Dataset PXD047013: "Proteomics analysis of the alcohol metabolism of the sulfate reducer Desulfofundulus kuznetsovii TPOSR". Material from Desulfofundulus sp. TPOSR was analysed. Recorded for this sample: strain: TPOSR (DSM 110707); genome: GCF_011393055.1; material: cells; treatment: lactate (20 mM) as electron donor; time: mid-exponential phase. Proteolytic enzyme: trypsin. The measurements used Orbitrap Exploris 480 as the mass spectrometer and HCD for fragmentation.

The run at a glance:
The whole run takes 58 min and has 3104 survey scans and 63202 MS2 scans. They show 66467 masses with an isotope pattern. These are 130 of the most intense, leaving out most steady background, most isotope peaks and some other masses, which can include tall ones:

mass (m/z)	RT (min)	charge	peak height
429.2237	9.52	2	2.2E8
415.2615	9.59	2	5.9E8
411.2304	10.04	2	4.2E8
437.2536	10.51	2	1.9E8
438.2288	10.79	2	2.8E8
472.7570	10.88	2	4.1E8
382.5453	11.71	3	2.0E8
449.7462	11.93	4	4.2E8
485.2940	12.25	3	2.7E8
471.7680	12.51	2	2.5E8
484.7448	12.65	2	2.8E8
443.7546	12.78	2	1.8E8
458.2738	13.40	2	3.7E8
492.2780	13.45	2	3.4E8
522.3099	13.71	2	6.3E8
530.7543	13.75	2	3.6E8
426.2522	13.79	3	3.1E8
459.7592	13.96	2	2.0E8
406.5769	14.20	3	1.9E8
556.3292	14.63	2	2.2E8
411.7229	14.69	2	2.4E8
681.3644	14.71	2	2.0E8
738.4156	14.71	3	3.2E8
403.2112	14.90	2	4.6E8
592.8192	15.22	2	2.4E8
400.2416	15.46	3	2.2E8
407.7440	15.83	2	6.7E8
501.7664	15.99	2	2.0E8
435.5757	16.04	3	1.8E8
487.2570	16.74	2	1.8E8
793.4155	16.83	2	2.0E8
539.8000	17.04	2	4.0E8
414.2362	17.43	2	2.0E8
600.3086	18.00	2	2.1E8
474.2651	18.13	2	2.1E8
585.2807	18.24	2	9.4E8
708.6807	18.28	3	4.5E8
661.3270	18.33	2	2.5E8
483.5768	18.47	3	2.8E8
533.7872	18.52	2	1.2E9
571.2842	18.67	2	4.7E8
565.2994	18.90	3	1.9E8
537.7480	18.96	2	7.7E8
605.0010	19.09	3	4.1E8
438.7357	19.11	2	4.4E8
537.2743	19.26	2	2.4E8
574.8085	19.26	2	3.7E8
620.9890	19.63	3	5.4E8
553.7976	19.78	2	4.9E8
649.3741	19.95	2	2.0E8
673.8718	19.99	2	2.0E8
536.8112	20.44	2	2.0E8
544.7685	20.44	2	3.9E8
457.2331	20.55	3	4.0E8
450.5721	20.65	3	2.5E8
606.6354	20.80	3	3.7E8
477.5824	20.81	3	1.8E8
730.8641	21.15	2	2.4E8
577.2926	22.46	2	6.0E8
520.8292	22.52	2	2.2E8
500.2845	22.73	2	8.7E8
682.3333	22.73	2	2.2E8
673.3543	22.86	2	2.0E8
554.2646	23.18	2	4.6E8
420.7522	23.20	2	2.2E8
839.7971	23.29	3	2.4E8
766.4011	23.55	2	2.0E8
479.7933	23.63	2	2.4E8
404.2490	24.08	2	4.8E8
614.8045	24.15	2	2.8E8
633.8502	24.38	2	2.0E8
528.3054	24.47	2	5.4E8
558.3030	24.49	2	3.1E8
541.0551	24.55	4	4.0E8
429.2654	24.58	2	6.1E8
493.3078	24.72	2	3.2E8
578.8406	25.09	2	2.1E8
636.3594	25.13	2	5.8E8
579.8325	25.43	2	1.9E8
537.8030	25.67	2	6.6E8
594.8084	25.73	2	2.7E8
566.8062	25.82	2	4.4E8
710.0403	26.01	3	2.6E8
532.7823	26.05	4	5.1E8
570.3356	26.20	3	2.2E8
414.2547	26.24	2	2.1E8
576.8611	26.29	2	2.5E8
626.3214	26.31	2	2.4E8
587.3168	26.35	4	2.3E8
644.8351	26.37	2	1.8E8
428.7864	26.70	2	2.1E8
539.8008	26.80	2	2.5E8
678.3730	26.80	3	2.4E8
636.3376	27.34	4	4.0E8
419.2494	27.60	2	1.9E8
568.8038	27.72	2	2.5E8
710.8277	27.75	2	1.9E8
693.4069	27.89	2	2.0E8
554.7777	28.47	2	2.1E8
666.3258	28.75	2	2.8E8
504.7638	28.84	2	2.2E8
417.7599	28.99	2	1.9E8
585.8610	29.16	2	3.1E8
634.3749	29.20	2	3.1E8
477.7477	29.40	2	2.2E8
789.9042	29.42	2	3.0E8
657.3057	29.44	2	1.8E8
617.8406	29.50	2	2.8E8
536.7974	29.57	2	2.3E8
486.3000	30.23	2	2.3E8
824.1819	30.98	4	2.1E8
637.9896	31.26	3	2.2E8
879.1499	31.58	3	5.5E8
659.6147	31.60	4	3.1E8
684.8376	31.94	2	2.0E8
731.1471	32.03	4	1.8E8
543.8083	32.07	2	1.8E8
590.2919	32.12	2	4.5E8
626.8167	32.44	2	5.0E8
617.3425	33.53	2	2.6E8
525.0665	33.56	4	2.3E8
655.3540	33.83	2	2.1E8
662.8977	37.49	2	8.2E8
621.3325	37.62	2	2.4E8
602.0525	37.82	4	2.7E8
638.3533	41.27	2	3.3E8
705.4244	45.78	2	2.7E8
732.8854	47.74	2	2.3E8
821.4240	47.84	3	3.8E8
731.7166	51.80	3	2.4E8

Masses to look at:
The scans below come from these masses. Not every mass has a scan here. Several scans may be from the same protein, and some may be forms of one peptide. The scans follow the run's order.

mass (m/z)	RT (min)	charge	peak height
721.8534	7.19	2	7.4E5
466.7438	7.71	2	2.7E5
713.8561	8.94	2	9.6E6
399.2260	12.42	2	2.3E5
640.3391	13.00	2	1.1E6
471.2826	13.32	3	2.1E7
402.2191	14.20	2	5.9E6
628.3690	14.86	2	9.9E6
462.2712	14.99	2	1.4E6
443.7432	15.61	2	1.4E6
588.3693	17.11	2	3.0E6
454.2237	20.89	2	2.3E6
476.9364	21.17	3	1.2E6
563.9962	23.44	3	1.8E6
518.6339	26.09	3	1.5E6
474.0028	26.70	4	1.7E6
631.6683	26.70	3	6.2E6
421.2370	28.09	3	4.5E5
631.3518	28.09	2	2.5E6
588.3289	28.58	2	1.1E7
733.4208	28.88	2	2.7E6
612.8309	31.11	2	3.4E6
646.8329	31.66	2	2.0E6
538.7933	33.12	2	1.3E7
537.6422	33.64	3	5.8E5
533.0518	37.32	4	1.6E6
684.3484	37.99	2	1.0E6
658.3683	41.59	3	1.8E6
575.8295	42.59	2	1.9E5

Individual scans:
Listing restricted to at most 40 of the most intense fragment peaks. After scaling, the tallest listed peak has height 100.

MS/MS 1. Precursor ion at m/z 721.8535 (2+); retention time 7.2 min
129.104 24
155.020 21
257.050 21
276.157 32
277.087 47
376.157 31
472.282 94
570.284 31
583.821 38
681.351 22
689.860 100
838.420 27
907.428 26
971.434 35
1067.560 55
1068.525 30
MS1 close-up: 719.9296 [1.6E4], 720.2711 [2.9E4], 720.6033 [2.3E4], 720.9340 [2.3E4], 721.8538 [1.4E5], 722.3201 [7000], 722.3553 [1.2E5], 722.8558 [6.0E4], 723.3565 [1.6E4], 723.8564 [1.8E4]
Explained peaks: {"y1-H2O": 129.104, "y2": 276.157, "b2": 277.087, "b3": 376.157, "y4": 472.282, "y10²⁺": 583.821, "p-CH4SO²⁺": 689.860, "y7": 838.420, "b8": 971.434, "y9": 1067.560}
Matches:
* M(ox)EVTKDNHPVEK, probability 90%
From: NADH-quinone oxidoreductase subunit B (nuoB, A0A1M6KVK7, Desulfofundulus thermosubterraneus)

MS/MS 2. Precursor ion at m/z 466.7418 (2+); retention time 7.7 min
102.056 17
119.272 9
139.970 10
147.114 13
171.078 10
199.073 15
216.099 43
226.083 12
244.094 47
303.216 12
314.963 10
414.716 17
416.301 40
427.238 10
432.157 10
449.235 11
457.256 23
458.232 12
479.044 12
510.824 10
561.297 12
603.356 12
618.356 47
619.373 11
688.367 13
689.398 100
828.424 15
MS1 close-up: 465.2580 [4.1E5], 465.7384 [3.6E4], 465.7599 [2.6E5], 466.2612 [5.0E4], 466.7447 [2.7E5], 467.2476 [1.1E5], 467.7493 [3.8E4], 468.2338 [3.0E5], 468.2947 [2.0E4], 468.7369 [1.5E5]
Explained peaks: nothing assigned
Matches: no reliable match

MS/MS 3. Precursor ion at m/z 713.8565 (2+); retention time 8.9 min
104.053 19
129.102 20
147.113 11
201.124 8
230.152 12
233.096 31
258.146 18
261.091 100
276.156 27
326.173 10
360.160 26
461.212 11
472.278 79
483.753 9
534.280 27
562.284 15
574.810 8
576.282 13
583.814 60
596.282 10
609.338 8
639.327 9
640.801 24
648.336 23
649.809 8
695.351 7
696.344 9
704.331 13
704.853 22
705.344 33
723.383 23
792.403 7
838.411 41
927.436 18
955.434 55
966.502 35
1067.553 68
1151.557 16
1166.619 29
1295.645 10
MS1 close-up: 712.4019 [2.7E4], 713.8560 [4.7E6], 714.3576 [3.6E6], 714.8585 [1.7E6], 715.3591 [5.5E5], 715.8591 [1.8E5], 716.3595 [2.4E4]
Relative to scan 1, this peptide measures about 15.99 Da lighter. Shared peaks include scan 1's y2, y4, y7, y9 and y10²⁺. Moved by the same mass: scan 1's b2 to 261.091, b3 to 360.160, b8 to 955.434.
Explained peaks: {"imm. M": 104.053, "y1-H2O": 129.102, "y1": 147.113, "int VT": 201.124, "int TK": 230.152, "a2": 233.096, "y2-H2O": 258.146, "b2": 261.091, "y2": 276.156, "int PVE": 326.173, "b3": 360.160, "b4": 461.212, "y4": 472.278, "y8²⁺": 483.753, "y9²⁺": 534.280, "y10-H2O²⁺": 574.810, "b10²⁺": 576.282, "y10²⁺": 583.814, "y5": 609.338, "y11-H2O²⁺": 639.327, "b11²⁺": 640.801, "y11²⁺": 648.336, "b6": 704.331, "p-H2O²⁺": 704.853, "p-NH3²⁺": 705.344, "y6": 723.383, "y7": 838.411, "a8": 927.436, "b8": 955.434, "y8": 966.502, "y9": 1067.553, "b10": 1151.557, "y10": 1166.619}
Matches:
* MEVTKDNHPVEK, probability 99%
From: NADH-quinone oxidoreductase subunit B (nuoB, A0A1M6KVK7, Desulfofundulus thermosubterraneus)

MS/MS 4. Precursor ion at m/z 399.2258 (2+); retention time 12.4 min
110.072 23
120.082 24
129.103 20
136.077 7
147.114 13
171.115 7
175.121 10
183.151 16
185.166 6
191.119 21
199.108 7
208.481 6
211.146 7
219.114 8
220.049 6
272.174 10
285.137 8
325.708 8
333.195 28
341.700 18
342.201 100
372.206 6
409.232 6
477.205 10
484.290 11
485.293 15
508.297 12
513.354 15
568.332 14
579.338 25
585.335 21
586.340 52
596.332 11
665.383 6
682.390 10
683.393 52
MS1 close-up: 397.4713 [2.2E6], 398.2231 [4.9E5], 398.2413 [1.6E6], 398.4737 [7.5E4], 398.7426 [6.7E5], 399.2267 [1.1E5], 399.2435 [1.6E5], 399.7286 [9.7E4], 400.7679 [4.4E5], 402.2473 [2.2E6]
Explained peaks: {"imm. H": 110.072, "imm. F": 120.082, "y1": 175.121, "a2": 191.119, "b2": 219.114, "y2": 272.174, "y3": 409.232, "y4": 508.297, "y5": 579.338}
Matches:
* AFAVHPR, probability 85%
* something unlisted, probability 15%
From: Shikimate dehydrogenase (NADP(+)) (aroE, A0A1M6GF23, Desulfofundulus thermosubterraneus)

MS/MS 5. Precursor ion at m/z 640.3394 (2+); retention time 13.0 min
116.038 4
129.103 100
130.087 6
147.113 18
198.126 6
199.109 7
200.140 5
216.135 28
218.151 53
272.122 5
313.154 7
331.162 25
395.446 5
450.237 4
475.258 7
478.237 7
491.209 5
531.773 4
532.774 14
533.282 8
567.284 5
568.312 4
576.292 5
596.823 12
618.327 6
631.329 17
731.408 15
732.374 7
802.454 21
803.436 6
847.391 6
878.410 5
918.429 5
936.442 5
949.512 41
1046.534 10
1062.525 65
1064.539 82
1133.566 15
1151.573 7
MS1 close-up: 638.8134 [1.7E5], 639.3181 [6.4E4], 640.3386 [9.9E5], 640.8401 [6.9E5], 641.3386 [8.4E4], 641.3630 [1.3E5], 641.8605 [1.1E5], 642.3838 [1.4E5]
Explained peaks: {"y1-H2O": 129.103, "y1-NH3": 130.087, "y1": 147.113, "b2-H2O": 198.126, "b2-NH3": 199.109, "y2-H2O": 200.140, "b2": 216.135, "y2": 218.151, "b3-H2O": 313.154, "b3": 331.162, "a4": 450.237, "y8²⁺": 475.258, "b4": 478.237, "y9²⁺": 532.774, "b10²⁺": 567.284, "y10²⁺": 596.823, "y5": 618.327, "p-H2O²⁺": 631.329, "y6": 731.408, "y7": 802.454, "y8": 949.512, "y9-H2O": 1046.534, "b9": 1062.525, "y9": 1064.539, "b10": 1133.566}
Matches:
* SKDFALREDAK, probability 99%
From: Transcriptional regulator, TraR/DksA family (SAMN02745219_01934, A0A1M6H809, Desulfofundulus thermosubterraneus)

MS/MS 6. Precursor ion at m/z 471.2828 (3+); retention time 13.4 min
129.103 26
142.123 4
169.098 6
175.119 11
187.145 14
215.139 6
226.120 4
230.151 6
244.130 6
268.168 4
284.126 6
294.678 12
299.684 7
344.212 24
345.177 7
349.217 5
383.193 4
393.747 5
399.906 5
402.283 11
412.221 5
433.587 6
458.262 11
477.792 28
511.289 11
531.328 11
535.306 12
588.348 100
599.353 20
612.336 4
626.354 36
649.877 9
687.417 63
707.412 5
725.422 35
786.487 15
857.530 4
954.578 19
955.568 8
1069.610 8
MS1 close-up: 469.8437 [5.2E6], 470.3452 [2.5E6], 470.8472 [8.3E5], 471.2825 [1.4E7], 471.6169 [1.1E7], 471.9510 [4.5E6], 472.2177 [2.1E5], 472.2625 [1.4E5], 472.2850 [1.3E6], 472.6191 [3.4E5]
Explained peaks: {"int PA": 169.098, "y1": 175.119, "a2": 187.145, "b2": 215.139, "int TK": 230.151, "int KD": 244.130, "int PAV": 268.168, "int DPA": 284.126, "y5²⁺": 294.678, "y6²⁺": 344.212, "int TKD": 345.177, "int DPAV": 383.193, "y7²⁺": 393.747, "y11³⁺": 399.906, "y3": 402.283, "int KDPA": 412.221, "y12³⁺": 433.587, "b4": 458.262, "y9²⁺": 477.792, "y4": 531.328, "y10²⁺": 535.306, "y5": 588.348, "y11²⁺": 599.353, "b6": 626.354, "y12²⁺": 649.877, "y6": 687.417, "b7-H2O": 707.412, "b7": 725.422, "y7": 786.487, "y8": 857.530, "y9": 954.578, "y10": 1069.610}
Matches:
* LTKDPAVVGEVKR, probability 99%
From: NADH-quinone oxidoreductase subunit B (nuoB, A0A1M6KVK7, Desulfofundulus thermosubterraneus)

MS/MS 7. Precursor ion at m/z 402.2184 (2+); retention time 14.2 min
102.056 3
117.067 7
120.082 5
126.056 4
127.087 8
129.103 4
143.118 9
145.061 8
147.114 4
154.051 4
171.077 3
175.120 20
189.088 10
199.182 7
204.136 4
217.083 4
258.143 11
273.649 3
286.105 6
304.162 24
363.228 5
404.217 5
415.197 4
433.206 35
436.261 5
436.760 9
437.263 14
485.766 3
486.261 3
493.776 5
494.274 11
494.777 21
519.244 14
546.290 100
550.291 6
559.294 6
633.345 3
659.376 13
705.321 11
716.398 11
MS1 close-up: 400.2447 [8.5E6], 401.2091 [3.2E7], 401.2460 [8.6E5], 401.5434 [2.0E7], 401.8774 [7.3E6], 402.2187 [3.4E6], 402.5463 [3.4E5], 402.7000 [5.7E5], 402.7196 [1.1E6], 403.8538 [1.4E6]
Explained peaks: {"imm. E": 102.056, "a2": 117.067, "b2": 145.061, "y1": 175.120, "b3": 258.143, "y4²⁺": 273.649, "y2": 304.162, "y3-H2O": 415.197, "y3": 433.206, "y4": 546.290, "y5": 659.376, "y6": 716.398}
Matches:
* SGIIEER, probability 99%
From: Chorismate dehydratase (mqnA, A0A1M6J657, Desulfofundulus thermosubterraneus)

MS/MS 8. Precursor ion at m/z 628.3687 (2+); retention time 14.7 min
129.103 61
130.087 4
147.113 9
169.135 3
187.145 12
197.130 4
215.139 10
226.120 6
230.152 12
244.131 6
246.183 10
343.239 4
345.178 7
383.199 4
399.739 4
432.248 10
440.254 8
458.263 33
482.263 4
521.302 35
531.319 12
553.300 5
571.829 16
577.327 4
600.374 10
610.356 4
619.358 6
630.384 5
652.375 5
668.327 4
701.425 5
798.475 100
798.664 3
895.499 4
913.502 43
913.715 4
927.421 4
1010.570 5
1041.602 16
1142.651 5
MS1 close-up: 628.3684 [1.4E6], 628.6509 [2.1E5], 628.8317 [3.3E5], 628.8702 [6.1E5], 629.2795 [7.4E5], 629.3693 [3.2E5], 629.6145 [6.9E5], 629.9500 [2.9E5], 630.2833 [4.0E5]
Against scan 6, the neutral mass is about 156.10 Da lighter. The peaks in common include scan 6's b2 and b4. Shifted by that mass: scan 6's y3 to 246.183 (y2 here), y5 to 432.248 (y4 here), y6 to 531.319 (y5 here), y7 to 630.384 (y6 here), y8 to 701.425 (y7 here).
Explained peaks: {"y1-H2O": 129.103, "y1-NH3": 130.087, "y1": 147.113, "a2": 187.145, "b2-H2O": 197.130, "b2": 215.139, "int TK": 230.152, "int KD": 244.131, "y2": 246.183, "b3": 343.239, "int TKD": 345.178, "y8²⁺": 399.739, "y4": 432.248, "b4-H2O": 440.254, "b4": 458.263, "y10²⁺": 521.302, "y5": 531.319, "int PAVVGE": 553.300, "y11²⁺": 571.829, "p-H2O²⁺": 619.358, "y6": 630.384, "y7": 701.425, "y8": 798.475, "y9-H2O": 895.499, "y9": 913.502, "b10": 1010.570, "y10": 1041.602, "y11": 1142.651}
Matches:
* LTKDPAVVGEVK, probability 99%
From: NADH-quinone oxidoreductase subunit B (nuoB, A0A1M6KVK7, Desulfofundulus thermosubterraneus)

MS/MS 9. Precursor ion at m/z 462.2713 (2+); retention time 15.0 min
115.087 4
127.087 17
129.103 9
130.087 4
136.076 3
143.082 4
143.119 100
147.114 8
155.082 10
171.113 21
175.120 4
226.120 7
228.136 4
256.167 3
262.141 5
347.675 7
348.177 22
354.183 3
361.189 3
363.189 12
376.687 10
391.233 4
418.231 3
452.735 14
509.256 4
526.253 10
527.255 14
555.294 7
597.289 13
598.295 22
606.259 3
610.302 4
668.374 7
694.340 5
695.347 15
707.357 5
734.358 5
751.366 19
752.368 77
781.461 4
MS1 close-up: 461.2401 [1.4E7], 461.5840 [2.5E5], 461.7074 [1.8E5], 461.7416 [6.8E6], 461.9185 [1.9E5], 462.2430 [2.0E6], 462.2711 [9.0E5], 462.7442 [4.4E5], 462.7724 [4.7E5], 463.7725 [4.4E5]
Explained peaks: {"a2": 115.087, "y1-H2O": 129.103, "y1-NH3": 130.087, "b2": 143.082, "y1": 147.114, "b3": 256.167, "y7²⁺": 391.233, "y4": 418.231, "y5": 555.294, "y6": 668.374, "y7": 781.461}
Matches:
* AALLHDVGK, probability 90%
From: HD domain-containing protein (SAMN02745219_00181, A0A1M6AKL9, Desulfofundulus thermosubterraneus)
Likely interfering peptide: GIGPAYTDK [z=2] - b2 171.113, b3 228.136, y2 262.141, y3 363.189, y4 526.253, y5 597.289, y6 694.340, y7 751.366

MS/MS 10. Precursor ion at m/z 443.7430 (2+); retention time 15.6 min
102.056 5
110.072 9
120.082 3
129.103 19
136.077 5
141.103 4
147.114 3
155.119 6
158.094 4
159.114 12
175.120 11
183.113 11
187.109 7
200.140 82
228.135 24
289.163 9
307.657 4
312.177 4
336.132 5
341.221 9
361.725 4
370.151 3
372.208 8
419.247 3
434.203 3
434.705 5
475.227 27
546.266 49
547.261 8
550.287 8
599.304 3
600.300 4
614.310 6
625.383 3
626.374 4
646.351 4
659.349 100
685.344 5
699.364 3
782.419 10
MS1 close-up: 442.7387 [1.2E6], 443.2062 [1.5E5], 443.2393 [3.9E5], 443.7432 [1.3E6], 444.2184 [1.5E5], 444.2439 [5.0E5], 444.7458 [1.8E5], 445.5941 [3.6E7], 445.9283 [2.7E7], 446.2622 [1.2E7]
Explained peaks: {"imm. E": 102.056, "y1-NH3": 158.094, "y1": 175.120, "a2": 200.140, "b2": 228.135, "y3": 289.163, "b3": 341.221, "y5": 475.227, "y6": 546.266, "y7": 659.349}
Matches:
* NILAGEGGR, probability 99%
From: Large ribosomal subunit protein bL25 (rplY, A0A1M6CVA3, Desulfofundulus thermosubterraneus)

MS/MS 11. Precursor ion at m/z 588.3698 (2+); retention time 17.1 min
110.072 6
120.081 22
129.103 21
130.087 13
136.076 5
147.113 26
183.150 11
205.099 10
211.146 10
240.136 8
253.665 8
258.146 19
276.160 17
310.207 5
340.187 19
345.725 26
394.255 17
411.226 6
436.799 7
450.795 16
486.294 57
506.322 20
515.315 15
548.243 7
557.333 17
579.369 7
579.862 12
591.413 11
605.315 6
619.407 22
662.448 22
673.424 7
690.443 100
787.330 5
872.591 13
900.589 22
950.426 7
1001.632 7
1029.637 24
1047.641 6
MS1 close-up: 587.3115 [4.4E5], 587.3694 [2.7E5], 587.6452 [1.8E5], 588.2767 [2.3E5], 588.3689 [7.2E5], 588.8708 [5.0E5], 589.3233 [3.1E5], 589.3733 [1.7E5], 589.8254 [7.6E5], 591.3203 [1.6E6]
Explained peaks: {"imm. H": 110.072, "y1-H2O": 129.103, "y1-NH3": 130.087, "y1": 147.113, "int PL-CO": 183.150, "int PL": 211.146, "y2-H2O": 258.146, "y2": 276.160, "b5²⁺": 310.207, "int PLE": 340.187, "b6²⁺": 345.725, "b7²⁺": 394.255, "int APLE": 411.226, "b8²⁺": 450.795, "y4": 486.294, "b4": 506.322, "b9²⁺": 515.315, "y5": 557.333, "p-H2O²⁺": 579.369, "p-NH3²⁺": 579.862, "a5": 591.413, "b5": 619.407, "a6": 662.448, "b6-NH3": 673.424, "b6": 690.443, "a8": 872.591, "b8": 900.589}
Matches:
* RLVHIAPLEK, probability 99%
From: NADH-quinone oxidoreductase subunit B (nuoB, A0A1M6KVK7, Desulfofundulus thermosubterraneus)

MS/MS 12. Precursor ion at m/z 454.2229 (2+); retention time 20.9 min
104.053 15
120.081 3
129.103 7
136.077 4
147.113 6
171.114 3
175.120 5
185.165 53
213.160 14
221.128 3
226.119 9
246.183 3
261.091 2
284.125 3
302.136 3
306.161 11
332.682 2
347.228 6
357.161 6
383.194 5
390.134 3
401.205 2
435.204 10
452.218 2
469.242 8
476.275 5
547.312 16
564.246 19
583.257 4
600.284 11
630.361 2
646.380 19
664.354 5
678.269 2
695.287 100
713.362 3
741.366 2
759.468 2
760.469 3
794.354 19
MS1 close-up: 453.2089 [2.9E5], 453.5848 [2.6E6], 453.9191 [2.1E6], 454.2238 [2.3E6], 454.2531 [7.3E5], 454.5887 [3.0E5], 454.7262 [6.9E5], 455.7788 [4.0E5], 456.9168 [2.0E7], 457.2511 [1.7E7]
Explained peaks: {"imm. M": 104.053, "y1": 175.120, "a2": 185.165, "b2": 213.160, "int ME": 261.091, "y2": 306.161, "int MEE": 390.134, "y3": 435.204, "y4": 564.246, "y5": 695.287, "y6": 794.354}
Matches:
* LVMEEMR, probability 99%
From: DNA replication and repair protein RadC (SAMN02745219_01495, A0A1M6FJS8, Desulfofundulus thermosubterraneus)

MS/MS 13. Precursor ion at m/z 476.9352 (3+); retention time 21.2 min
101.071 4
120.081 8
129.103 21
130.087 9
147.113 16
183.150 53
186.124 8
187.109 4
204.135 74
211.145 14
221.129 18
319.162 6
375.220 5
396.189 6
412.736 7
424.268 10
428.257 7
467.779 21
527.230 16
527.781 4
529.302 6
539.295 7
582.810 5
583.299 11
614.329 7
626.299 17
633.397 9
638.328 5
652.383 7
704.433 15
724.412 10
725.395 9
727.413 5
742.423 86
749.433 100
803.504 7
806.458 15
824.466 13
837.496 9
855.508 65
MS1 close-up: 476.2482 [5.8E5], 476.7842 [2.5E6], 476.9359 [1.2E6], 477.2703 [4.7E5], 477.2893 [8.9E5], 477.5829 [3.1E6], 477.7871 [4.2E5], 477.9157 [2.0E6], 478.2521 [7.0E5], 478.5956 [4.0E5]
Explained peaks: {"a1": 101.071, "y1-H2O": 129.103, "y1-NH3": 130.087, "y1": 147.113, "b4": 396.189, "b5": 527.230, "b6": 626.299, "y6": 633.397, "y7": 704.433, "y8": 803.504}
Matches:
* QAD(-h2o)VMVVAGTVTKK, probability 30%
* something unlisted, probability 70%
From: NADH-quinone oxidoreductase subunit B (nuoB, A0A6N7IQ60, Desulfofundulus thermobenzoicus), if the peptide is right

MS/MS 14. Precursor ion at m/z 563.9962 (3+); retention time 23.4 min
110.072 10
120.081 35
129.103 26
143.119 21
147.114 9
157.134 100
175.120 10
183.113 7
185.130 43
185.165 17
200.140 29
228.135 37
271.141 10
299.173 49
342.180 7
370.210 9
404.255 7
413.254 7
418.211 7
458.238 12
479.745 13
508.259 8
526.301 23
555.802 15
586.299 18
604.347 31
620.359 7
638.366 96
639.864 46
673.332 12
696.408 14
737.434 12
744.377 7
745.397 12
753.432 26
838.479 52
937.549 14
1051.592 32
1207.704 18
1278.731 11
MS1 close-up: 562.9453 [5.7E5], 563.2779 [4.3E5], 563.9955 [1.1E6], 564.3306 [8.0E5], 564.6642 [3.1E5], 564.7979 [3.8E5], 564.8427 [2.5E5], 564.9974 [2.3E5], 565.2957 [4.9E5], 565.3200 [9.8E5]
Explained peaks: {"imm. H": 110.072, "y1-H2O": 129.103, "y1": 147.114, "a2": 157.134, "b2": 185.130, "int LN-CO": 200.140, "int LN": 228.135, "int GVN": 271.141, "b3": 299.173, "int AGVN": 342.180, "int GVNV": 370.210, "y3": 404.255, "y9²⁺": 526.301, "y11²⁺": 604.347, "y5-H2O": 620.359, "y5": 638.366, "y12²⁺": 639.864, "y13²⁺": 696.408, "y6": 737.434, "b8": 753.432, "y7": 838.479, "y8": 937.549, "y9": 1051.592, "y12": 1278.731}
Matches:
* ALNLAGVNVTVPHKEK, probability 99%
From: Shikimate dehydrogenase (NADP(+)) (aroE, A0A1M6GF23, Desulfofundulus thermosubterraneus)

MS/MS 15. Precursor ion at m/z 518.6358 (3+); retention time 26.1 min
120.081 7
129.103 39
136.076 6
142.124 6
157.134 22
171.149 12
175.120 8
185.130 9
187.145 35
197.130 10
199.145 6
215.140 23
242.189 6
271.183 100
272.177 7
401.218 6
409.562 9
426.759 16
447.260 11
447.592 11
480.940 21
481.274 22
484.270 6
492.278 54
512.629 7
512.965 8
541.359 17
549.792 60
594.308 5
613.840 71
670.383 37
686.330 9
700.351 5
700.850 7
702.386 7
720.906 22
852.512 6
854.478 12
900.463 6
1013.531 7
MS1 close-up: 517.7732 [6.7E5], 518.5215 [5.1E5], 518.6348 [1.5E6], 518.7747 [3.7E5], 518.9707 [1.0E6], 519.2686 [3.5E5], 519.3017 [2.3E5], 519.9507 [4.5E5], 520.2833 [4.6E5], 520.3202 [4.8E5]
Explained peaks: {"y1": 175.120, "a2": 187.145, "b2-H2O": 197.130, "b2": 215.140, "int IK": 242.189, "y4²⁺": 271.183, "y10³⁺": 409.562, "y7²⁺": 426.759, "y11³⁺": 447.260, "y11³⁺ isotope": 447.592, "y12³⁺": 480.940, "y12³⁺ isotope": 481.274, "y8²⁺": 492.278, "p-H2O³⁺": 512.629, "p-NH3³⁺": 512.965, "y4": 541.359, "y9²⁺": 549.792, "y10²⁺": 613.840, "y11²⁺": 670.383, "b6": 702.386, "y12²⁺": 720.906, "y7": 852.512, "b9": 1013.531}
Matches:
* ITIKDMPVDLRPR, probability 99%
From: DNA replication and repair protein RadC (SAMN02745219_01495, A0A1M6FJS8, Desulfofundulus thermosubterraneus)

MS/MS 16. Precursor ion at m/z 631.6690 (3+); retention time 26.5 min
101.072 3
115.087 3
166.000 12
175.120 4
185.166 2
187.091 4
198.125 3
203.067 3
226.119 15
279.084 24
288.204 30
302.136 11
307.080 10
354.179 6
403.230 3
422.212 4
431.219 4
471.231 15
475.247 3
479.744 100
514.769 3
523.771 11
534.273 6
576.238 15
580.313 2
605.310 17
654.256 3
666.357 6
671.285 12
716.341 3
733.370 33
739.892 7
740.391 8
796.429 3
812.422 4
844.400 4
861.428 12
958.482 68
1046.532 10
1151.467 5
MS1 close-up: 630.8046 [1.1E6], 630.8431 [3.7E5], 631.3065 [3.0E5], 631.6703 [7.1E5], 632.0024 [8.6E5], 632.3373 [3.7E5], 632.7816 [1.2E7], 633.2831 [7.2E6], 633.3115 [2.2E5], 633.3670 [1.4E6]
Explained peaks: {"y1": 175.120, "b2": 203.067, "b3": 302.136, "y9²⁺": 475.247, "y10²⁺": 523.771, "y11²⁺": 580.313, "y13²⁺": 666.357, "y14²⁺": 739.892, "y14²⁺ isotope": 740.391, "y15²⁺": 796.429, "y8": 812.422, "y10": 1046.532}
Matches:
* SDVIFTALPHGHAMAVAR, probability 90%
From: N-acetyl-gamma-glutamyl-phosphate reductase (argC, A0A1M6J209, Desulfofundulus thermosubterraneus)

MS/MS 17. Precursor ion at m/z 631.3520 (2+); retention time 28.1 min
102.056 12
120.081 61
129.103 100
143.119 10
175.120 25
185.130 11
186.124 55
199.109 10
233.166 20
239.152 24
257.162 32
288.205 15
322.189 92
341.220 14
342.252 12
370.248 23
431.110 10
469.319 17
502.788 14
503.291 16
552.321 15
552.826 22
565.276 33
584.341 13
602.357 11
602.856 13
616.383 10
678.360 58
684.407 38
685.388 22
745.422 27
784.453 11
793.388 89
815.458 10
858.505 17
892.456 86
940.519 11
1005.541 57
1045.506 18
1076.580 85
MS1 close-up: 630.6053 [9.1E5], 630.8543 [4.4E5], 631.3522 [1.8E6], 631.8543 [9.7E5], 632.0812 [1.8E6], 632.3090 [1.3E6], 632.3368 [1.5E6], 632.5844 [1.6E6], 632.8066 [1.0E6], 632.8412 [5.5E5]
Explained peaks: {"imm. F": 120.081, "y1": 175.120, "int AL": 185.130, "b2": 186.124, "b3-H2O": 239.152, "b3": 257.162, "y2": 322.189, "a4": 342.252, "b4": 370.248, "b5": 469.319, "y5": 565.276, "b6": 584.341, "y6": 678.360, "y7": 793.388, "y8": 892.456, "b10": 940.519, "y9": 1005.541, "y10": 1076.580}
Matches:
* GKALVDLGADFR, probability 99%
From: N-acetyl-gamma-glutamyl-phosphate reductase (argC, A0A1M6J209, Desulfofundulus thermosubterraneus)

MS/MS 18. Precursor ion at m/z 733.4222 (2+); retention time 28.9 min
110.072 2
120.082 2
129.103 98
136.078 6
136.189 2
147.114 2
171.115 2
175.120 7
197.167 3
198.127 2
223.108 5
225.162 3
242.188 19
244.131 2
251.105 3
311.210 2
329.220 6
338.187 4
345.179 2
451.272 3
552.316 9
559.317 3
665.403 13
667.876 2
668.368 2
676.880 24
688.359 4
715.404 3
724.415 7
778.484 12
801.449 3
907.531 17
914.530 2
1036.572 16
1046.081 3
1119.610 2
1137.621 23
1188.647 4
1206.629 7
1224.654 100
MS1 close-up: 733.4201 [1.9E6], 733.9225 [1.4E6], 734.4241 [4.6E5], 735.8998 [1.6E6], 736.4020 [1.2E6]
Explained peaks: {"imm. Y": 136.078, "y1": 175.120, "b2-NH3": 225.162, "b2": 242.188, "b3-H2O": 311.210, "b3": 329.220, "y2": 338.187, "y3": 451.272, "y4": 552.316, "b5": 559.317, "y5": 665.403, "y11-H2O²⁺": 667.876, "y11-NH3²⁺": 668.368, "y11²⁺": 676.880, "b6": 688.359, "p-H2O²⁺": 724.415, "y6": 778.484, "b7": 801.449, "y7": 907.531, "b8": 914.530, "y8": 1036.572, "y9-H2O": 1119.610, "y9": 1137.621, "y10-H2O": 1206.629, "y10": 1224.654}
Matches:
* LKSTEEILTLYR, probability 99%
From: N-acetyl-gamma-glutamyl-phosphate reductase (argC, A0A1M6J209, Desulfofundulus thermosubterraneus)

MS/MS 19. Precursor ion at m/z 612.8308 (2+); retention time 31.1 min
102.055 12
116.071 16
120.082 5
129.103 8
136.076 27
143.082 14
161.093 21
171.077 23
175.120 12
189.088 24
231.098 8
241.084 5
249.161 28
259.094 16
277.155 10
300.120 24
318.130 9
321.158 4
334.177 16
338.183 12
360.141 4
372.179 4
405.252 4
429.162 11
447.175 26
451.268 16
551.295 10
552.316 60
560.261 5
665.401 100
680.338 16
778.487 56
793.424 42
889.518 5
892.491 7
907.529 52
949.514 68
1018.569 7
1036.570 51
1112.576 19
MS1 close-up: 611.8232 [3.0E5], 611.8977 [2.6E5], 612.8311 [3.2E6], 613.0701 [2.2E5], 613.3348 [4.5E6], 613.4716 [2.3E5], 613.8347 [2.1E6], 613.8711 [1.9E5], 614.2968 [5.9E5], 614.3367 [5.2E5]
Against scan 18, the neutral mass is about 241.18 Da lighter. The peaks in common include that scan's y1, y2, y3, y4, y5, y6, y7 and y8. Shifted by that mass: scan 18's b5 to 318.130 (b3 here), b6 to 447.175 (b4 here), b7 to 560.261 (b5 here).
Explained peaks: {"imm. E": 102.055, "imm. Y": 136.076, "a2": 161.093, "b2-H2O": 171.077, "y1": 175.120, "b2": 189.088, "int TE": 231.098, "int EE-H2O": 241.084, "int EE": 259.094, "b3-H2O": 300.120, "b3": 318.130, "y2-NH3": 321.158, "y2": 338.183, "int TEE": 360.141, "int EEI": 372.179, "b4-H2O": 429.162, "b4": 447.175, "y3": 451.268, "y4": 552.316, "b5": 560.261, "y5": 665.401, "y6": 778.487, "y7-H2O": 889.518, "y7": 907.529, "y8-H2O": 1018.569, "y8": 1036.570}
Matches:
* STEEILTLYR, probability 99%
From: N-acetyl-gamma-glutamyl-phosphate reductase (argC, A0A1M6J209, Desulfofundulus thermosubterraneus)
Likely interfering peptide: IYGVLETQFR [z=2] - b2 277.155, b3 334.177, y4 551.295, y5 680.338, y6 793.424, y7 892.491, y8 949.514, y9 1112.576

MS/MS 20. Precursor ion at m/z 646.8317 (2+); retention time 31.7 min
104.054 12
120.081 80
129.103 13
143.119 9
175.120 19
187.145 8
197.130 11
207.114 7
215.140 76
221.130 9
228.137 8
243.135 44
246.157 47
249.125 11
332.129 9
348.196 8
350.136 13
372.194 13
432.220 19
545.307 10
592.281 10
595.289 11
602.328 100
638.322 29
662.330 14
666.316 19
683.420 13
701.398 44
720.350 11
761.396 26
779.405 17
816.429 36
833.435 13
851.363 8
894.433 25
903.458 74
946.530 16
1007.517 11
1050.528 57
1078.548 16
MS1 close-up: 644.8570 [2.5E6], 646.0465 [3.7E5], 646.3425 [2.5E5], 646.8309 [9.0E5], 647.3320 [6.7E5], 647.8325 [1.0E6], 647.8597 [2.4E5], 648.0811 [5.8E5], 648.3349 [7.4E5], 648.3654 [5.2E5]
Explained peaks: {"imm. F": 120.081, "y1": 175.120, "a2": 215.140, "b2": 243.135, "y2": 246.157, "int FSD-H2O": 332.129, "int LFS": 348.196, "int FSD": 350.136, "b3-H2O": 372.194, "y4": 432.220, "y5": 545.307, "y6": 602.328, "p-NH3²⁺": 638.322, "y7": 701.398, "y8": 816.429, "y9": 903.458, "y10": 1050.528}
Matches:
* ELFSDVGLADAR, probability 99%
From: Demethylmenaquinone methyltransferase (menG, A0A1M6J6A7, Desulfofundulus thermosubterraneus)

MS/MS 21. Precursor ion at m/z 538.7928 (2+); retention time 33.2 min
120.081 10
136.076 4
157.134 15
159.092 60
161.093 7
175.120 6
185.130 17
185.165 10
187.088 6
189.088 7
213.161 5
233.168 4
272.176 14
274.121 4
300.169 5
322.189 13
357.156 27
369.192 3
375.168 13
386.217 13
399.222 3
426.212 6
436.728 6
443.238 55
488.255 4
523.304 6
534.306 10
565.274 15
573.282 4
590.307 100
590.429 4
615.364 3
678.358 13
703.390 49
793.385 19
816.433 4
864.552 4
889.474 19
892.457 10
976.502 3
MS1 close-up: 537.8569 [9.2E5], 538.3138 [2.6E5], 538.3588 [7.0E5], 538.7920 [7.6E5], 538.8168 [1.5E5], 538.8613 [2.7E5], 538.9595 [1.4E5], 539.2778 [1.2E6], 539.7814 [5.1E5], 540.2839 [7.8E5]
Compared with scan 17, the neutral mass is about 185.12 Da lighter. The peaks in common include that scan's y1, y2, y5, y6, y7 and y8. Moved by the same mass: scan 17's b4 to 185.130 (b2 here), b6 to 399.222 (b4 here).
Explained peaks: {"imm. F": 120.081, "a2": 157.134, "y1": 175.120, "b2": 185.130, "y2": 322.189, "b4": 399.222, "y5": 565.274, "y6": 678.358, "y7": 793.385, "y8": 892.457}
Matches:
* ALVDLGADFR, probability 99%
From: N-acetyl-gamma-glutamyl-phosphate reductase (argC, A0A1M6J209, Desulfofundulus thermosubterraneus)

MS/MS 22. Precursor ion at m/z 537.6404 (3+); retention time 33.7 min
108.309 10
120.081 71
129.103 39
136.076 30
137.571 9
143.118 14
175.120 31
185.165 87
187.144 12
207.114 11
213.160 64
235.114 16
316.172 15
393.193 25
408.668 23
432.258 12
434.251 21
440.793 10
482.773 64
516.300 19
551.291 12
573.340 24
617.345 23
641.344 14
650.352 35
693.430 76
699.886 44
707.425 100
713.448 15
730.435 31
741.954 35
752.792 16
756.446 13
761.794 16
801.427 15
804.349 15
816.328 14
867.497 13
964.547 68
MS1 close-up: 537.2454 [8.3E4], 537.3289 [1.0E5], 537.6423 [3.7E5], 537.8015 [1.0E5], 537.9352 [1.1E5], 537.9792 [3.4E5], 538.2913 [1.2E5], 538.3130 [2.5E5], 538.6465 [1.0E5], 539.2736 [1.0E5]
Explained peaks: {"imm. F": 120.081, "y1": 175.120, "a2": 185.165, "b2": 213.160, "y7²⁺": 434.251, "y8²⁺": 482.773, "y4": 516.300, "y5": 617.345, "y11-H2O²⁺": 641.344, "y11²⁺": 650.352, "y12²⁺": 699.886, "y6": 730.435, "y7": 867.497, "y8": 964.547}
Matches:
* VLVSFTPHLTPMIR, probability 90%
From: N-acetyl-gamma-glutamyl-phosphate reductase (argC, A0A1M6J209, Desulfofundulus thermosubterraneus)

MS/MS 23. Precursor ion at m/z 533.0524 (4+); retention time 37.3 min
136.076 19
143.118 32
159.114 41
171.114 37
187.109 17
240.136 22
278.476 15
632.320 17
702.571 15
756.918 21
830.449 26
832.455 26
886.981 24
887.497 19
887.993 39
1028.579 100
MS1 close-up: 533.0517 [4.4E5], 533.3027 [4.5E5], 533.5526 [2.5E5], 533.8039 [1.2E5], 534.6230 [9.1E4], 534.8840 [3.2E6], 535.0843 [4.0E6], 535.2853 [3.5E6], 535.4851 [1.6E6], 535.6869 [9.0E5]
Explained peaks: {"a2": 143.118, "int SV-CO": 159.114, "b2": 171.114, "int SV": 187.109, "b3-H2O": 240.136, "y13²⁺": 756.918, "y14²⁺": 830.449, "y7": 832.455, "y9": 1028.579}
Matches:
* VASVLFFSHLPVTELEGKR, probability 90%
From: Chorismate dehydratase (mqnA, A0A1M6J657, Desulfofundulus thermosubterraneus)

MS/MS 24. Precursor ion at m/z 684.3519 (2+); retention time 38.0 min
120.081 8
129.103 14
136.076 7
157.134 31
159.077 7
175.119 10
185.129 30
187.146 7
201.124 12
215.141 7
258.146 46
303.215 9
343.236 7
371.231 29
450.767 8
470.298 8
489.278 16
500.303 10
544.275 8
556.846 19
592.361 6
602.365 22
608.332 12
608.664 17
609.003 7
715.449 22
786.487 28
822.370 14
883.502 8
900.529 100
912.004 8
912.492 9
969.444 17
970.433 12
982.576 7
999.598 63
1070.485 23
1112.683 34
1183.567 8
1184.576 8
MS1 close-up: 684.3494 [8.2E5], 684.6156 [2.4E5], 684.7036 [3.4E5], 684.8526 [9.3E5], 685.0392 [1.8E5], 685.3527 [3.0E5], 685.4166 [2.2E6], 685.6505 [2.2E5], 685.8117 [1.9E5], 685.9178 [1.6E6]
Explained peaks: {"imm. F": 120.081, "y1-H2O": 129.103, "imm. Y": 136.076, "a2": 157.134, "b2": 185.129, "y4": 544.275, "y6": 822.370, "y7": 969.444, "y8": 1070.485, "y9": 1183.567, "y9 isotope": 1184.576}
Matches:
* ALLTFYDYAYK, probability 99%
From: Chorismate dehydratase (mqnA, A0A1M6J657, Desulfofundulus thermosubterraneus)

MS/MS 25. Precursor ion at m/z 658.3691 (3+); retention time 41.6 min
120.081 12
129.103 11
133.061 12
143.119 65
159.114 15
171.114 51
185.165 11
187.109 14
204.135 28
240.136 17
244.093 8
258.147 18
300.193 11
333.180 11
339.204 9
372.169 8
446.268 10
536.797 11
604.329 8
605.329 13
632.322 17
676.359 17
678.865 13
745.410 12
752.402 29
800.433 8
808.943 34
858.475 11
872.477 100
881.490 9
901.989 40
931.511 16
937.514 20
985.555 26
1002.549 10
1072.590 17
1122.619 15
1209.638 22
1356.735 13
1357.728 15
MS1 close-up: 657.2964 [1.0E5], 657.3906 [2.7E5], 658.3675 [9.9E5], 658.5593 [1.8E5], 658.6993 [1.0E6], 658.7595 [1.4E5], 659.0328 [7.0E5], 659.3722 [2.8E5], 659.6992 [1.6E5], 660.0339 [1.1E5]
Relative to scan 23, this peptide measures about 156.10 Da lighter. Recurring here: scan 23's b2. Shifted by that mass, divided by the ion's charge: that scan's y7 to 676.359 (y6 here), y9 to 872.477 (y8 here), y13²⁺ to 678.865 (y12²⁺ here), y14²⁺ to 752.402 (y13²⁺ here).
Explained peaks: {"imm. F": 120.081, "y1-H2O": 129.103, "a2": 143.119, "b2": 171.114, "y2-NH3": 187.109, "y2": 204.135, "b3-H2O": 240.136, "b3": 258.147, "int SVL": 300.193, "y3": 333.180, "b4-H2O": 339.204, "int FSH": 372.169, "y4": 446.268, "y11²⁺": 605.329, "y6": 676.359, "y12²⁺": 678.865, "y13²⁺": 752.402, "y14-NH3²⁺": 800.433, "y14²⁺": 808.943, "y15²⁺": 858.475, "y8": 872.477, "y16²⁺": 901.989, "y17²⁺": 937.514, "y9": 985.555, "y10": 1122.619, "y11": 1209.638, "y12": 1356.735, "y12 isotope": 1357.728}
Matches:
* VASVLFFSHLPVTELEGK, probability 99%
From: Chorismate dehydratase (mqnA, A0A1M6J657, Desulfofundulus thermosubterraneus)

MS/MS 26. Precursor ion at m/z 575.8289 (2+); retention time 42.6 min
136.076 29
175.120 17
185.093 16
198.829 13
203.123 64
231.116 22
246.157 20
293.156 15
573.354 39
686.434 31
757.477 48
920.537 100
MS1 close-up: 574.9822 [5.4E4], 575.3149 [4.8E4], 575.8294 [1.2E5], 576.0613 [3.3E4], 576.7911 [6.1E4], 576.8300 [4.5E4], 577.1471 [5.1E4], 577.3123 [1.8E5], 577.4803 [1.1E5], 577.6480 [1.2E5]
Explained peaks: {"imm. Y": 136.076, "y1": 175.120, "a2": 203.123, "b2": 231.116, "y4": 573.354, "y5": 686.434, "y6": 757.477, "y7": 920.537}
Matches:
* MVYALWVIR, probability 99%
From: Chorismate dehydratase (mqnA, A0A1M6J657, Desulfofundulus thermosubterraneus)

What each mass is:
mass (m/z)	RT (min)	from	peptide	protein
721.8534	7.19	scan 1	M(ox)EVTKDNHPVEK	nuoB
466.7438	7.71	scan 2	not assigned	-
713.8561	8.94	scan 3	MEVTKDNHPVEK	nuoB
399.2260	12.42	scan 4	AFAVHPR	aroE
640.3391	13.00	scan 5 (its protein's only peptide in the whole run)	SKDFALREDAK	Transcriptional regulator, TraR/DksA family (A0A1M6H809) (rests on one peptide)
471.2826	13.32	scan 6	LTKDPAVVGEVKR	nuoB
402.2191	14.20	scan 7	SGIIEER	mqnA
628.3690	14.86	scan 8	LTKDPAVVGEVK	nuoB
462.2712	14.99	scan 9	AALLHDVGK	HD domain-containing protein (A0A1M6AKL9)
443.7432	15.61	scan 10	NILAGEGGR	rplY
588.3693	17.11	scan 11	RLVHIAPLEK	nuoB
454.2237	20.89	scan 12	LVMEEMR	DNA replication and repair protein RadC (A0A1M6FJS8)
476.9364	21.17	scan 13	QAD(-h2o)VMVVAGTVTKK (only a guess)	nuoB, if the peptide is right
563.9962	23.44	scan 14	ALNLAGVNVTVPHKEK	aroE
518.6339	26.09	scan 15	ITIKDMPVDLRPR	DNA replication and repair protein RadC (A0A1M6FJS8)
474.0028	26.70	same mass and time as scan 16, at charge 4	SDVIFTALPHGHAMAVAR	argC
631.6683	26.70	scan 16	SDVIFTALPHGHAMAVAR	argC
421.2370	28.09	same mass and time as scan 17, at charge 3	GKALVDLGADFR	argC
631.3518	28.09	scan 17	GKALVDLGADFR	argC
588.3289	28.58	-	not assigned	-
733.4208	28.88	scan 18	LKSTEEILTLYR	argC
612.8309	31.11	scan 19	STEEILTLYR	argC
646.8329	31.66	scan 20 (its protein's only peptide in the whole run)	ELFSDVGLADAR	menG (rests on one peptide)
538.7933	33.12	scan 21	ALVDLGADFR	argC
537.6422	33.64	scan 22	VLVSFTPHLTPMIR	argC
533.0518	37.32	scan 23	VASVLFFSHLPVTELEGKR	mqnA
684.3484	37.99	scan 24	ALLTFYDYAYK	mqnA
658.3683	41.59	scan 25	VASVLFFSHLPVTELEGK	mqnA
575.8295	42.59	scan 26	MVYALWVIR	mqnA

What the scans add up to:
- Scans 1, 3, 6, 8 and 11: 4 peptides of NADH-quinone oxidoreductase subunit B (nuoB, A0A1M6KVK7, Desulfofundulus thermosubterraneus). These scans cover residues 1-34 of its 179 residues.
- Scans 4 and 14: 2 peptides of Shikimate dehydrogenase (NADP(+)) (aroE, A0A1M6GF23, Desulfofundulus thermosubterraneus). These scans cover residues 43-49 and 60-75 of its 318 residues.
- Scans 7, 23, 24, 25 and 26: 5 peptides of Chorismate dehydratase (mqnA, A0A1M6J657, Desulfofundulus thermosubterraneus). These scans cover residues 80-98, 181-189 and 254-271 of its 284 residues.
- Scans 12 and 15: 2 peptides of DNA replication and repair protein RadC (SAMN02745219_01495, A0A1M6FJS8, Desulfofundulus thermosubterraneus). These scans cover residues 8-20 and 119-125 of its 231 residues.
- Scans 16, 17, 18, 19, 21 and 22: 6 peptides of N-acetyl-gamma-glutamyl-phosphate reductase (argC, A0A1M6J209, Desulfofundulus thermosubterraneus). These scans cover residues 75-92, 98-109, 233-246 and 259-270 of its 352 residues.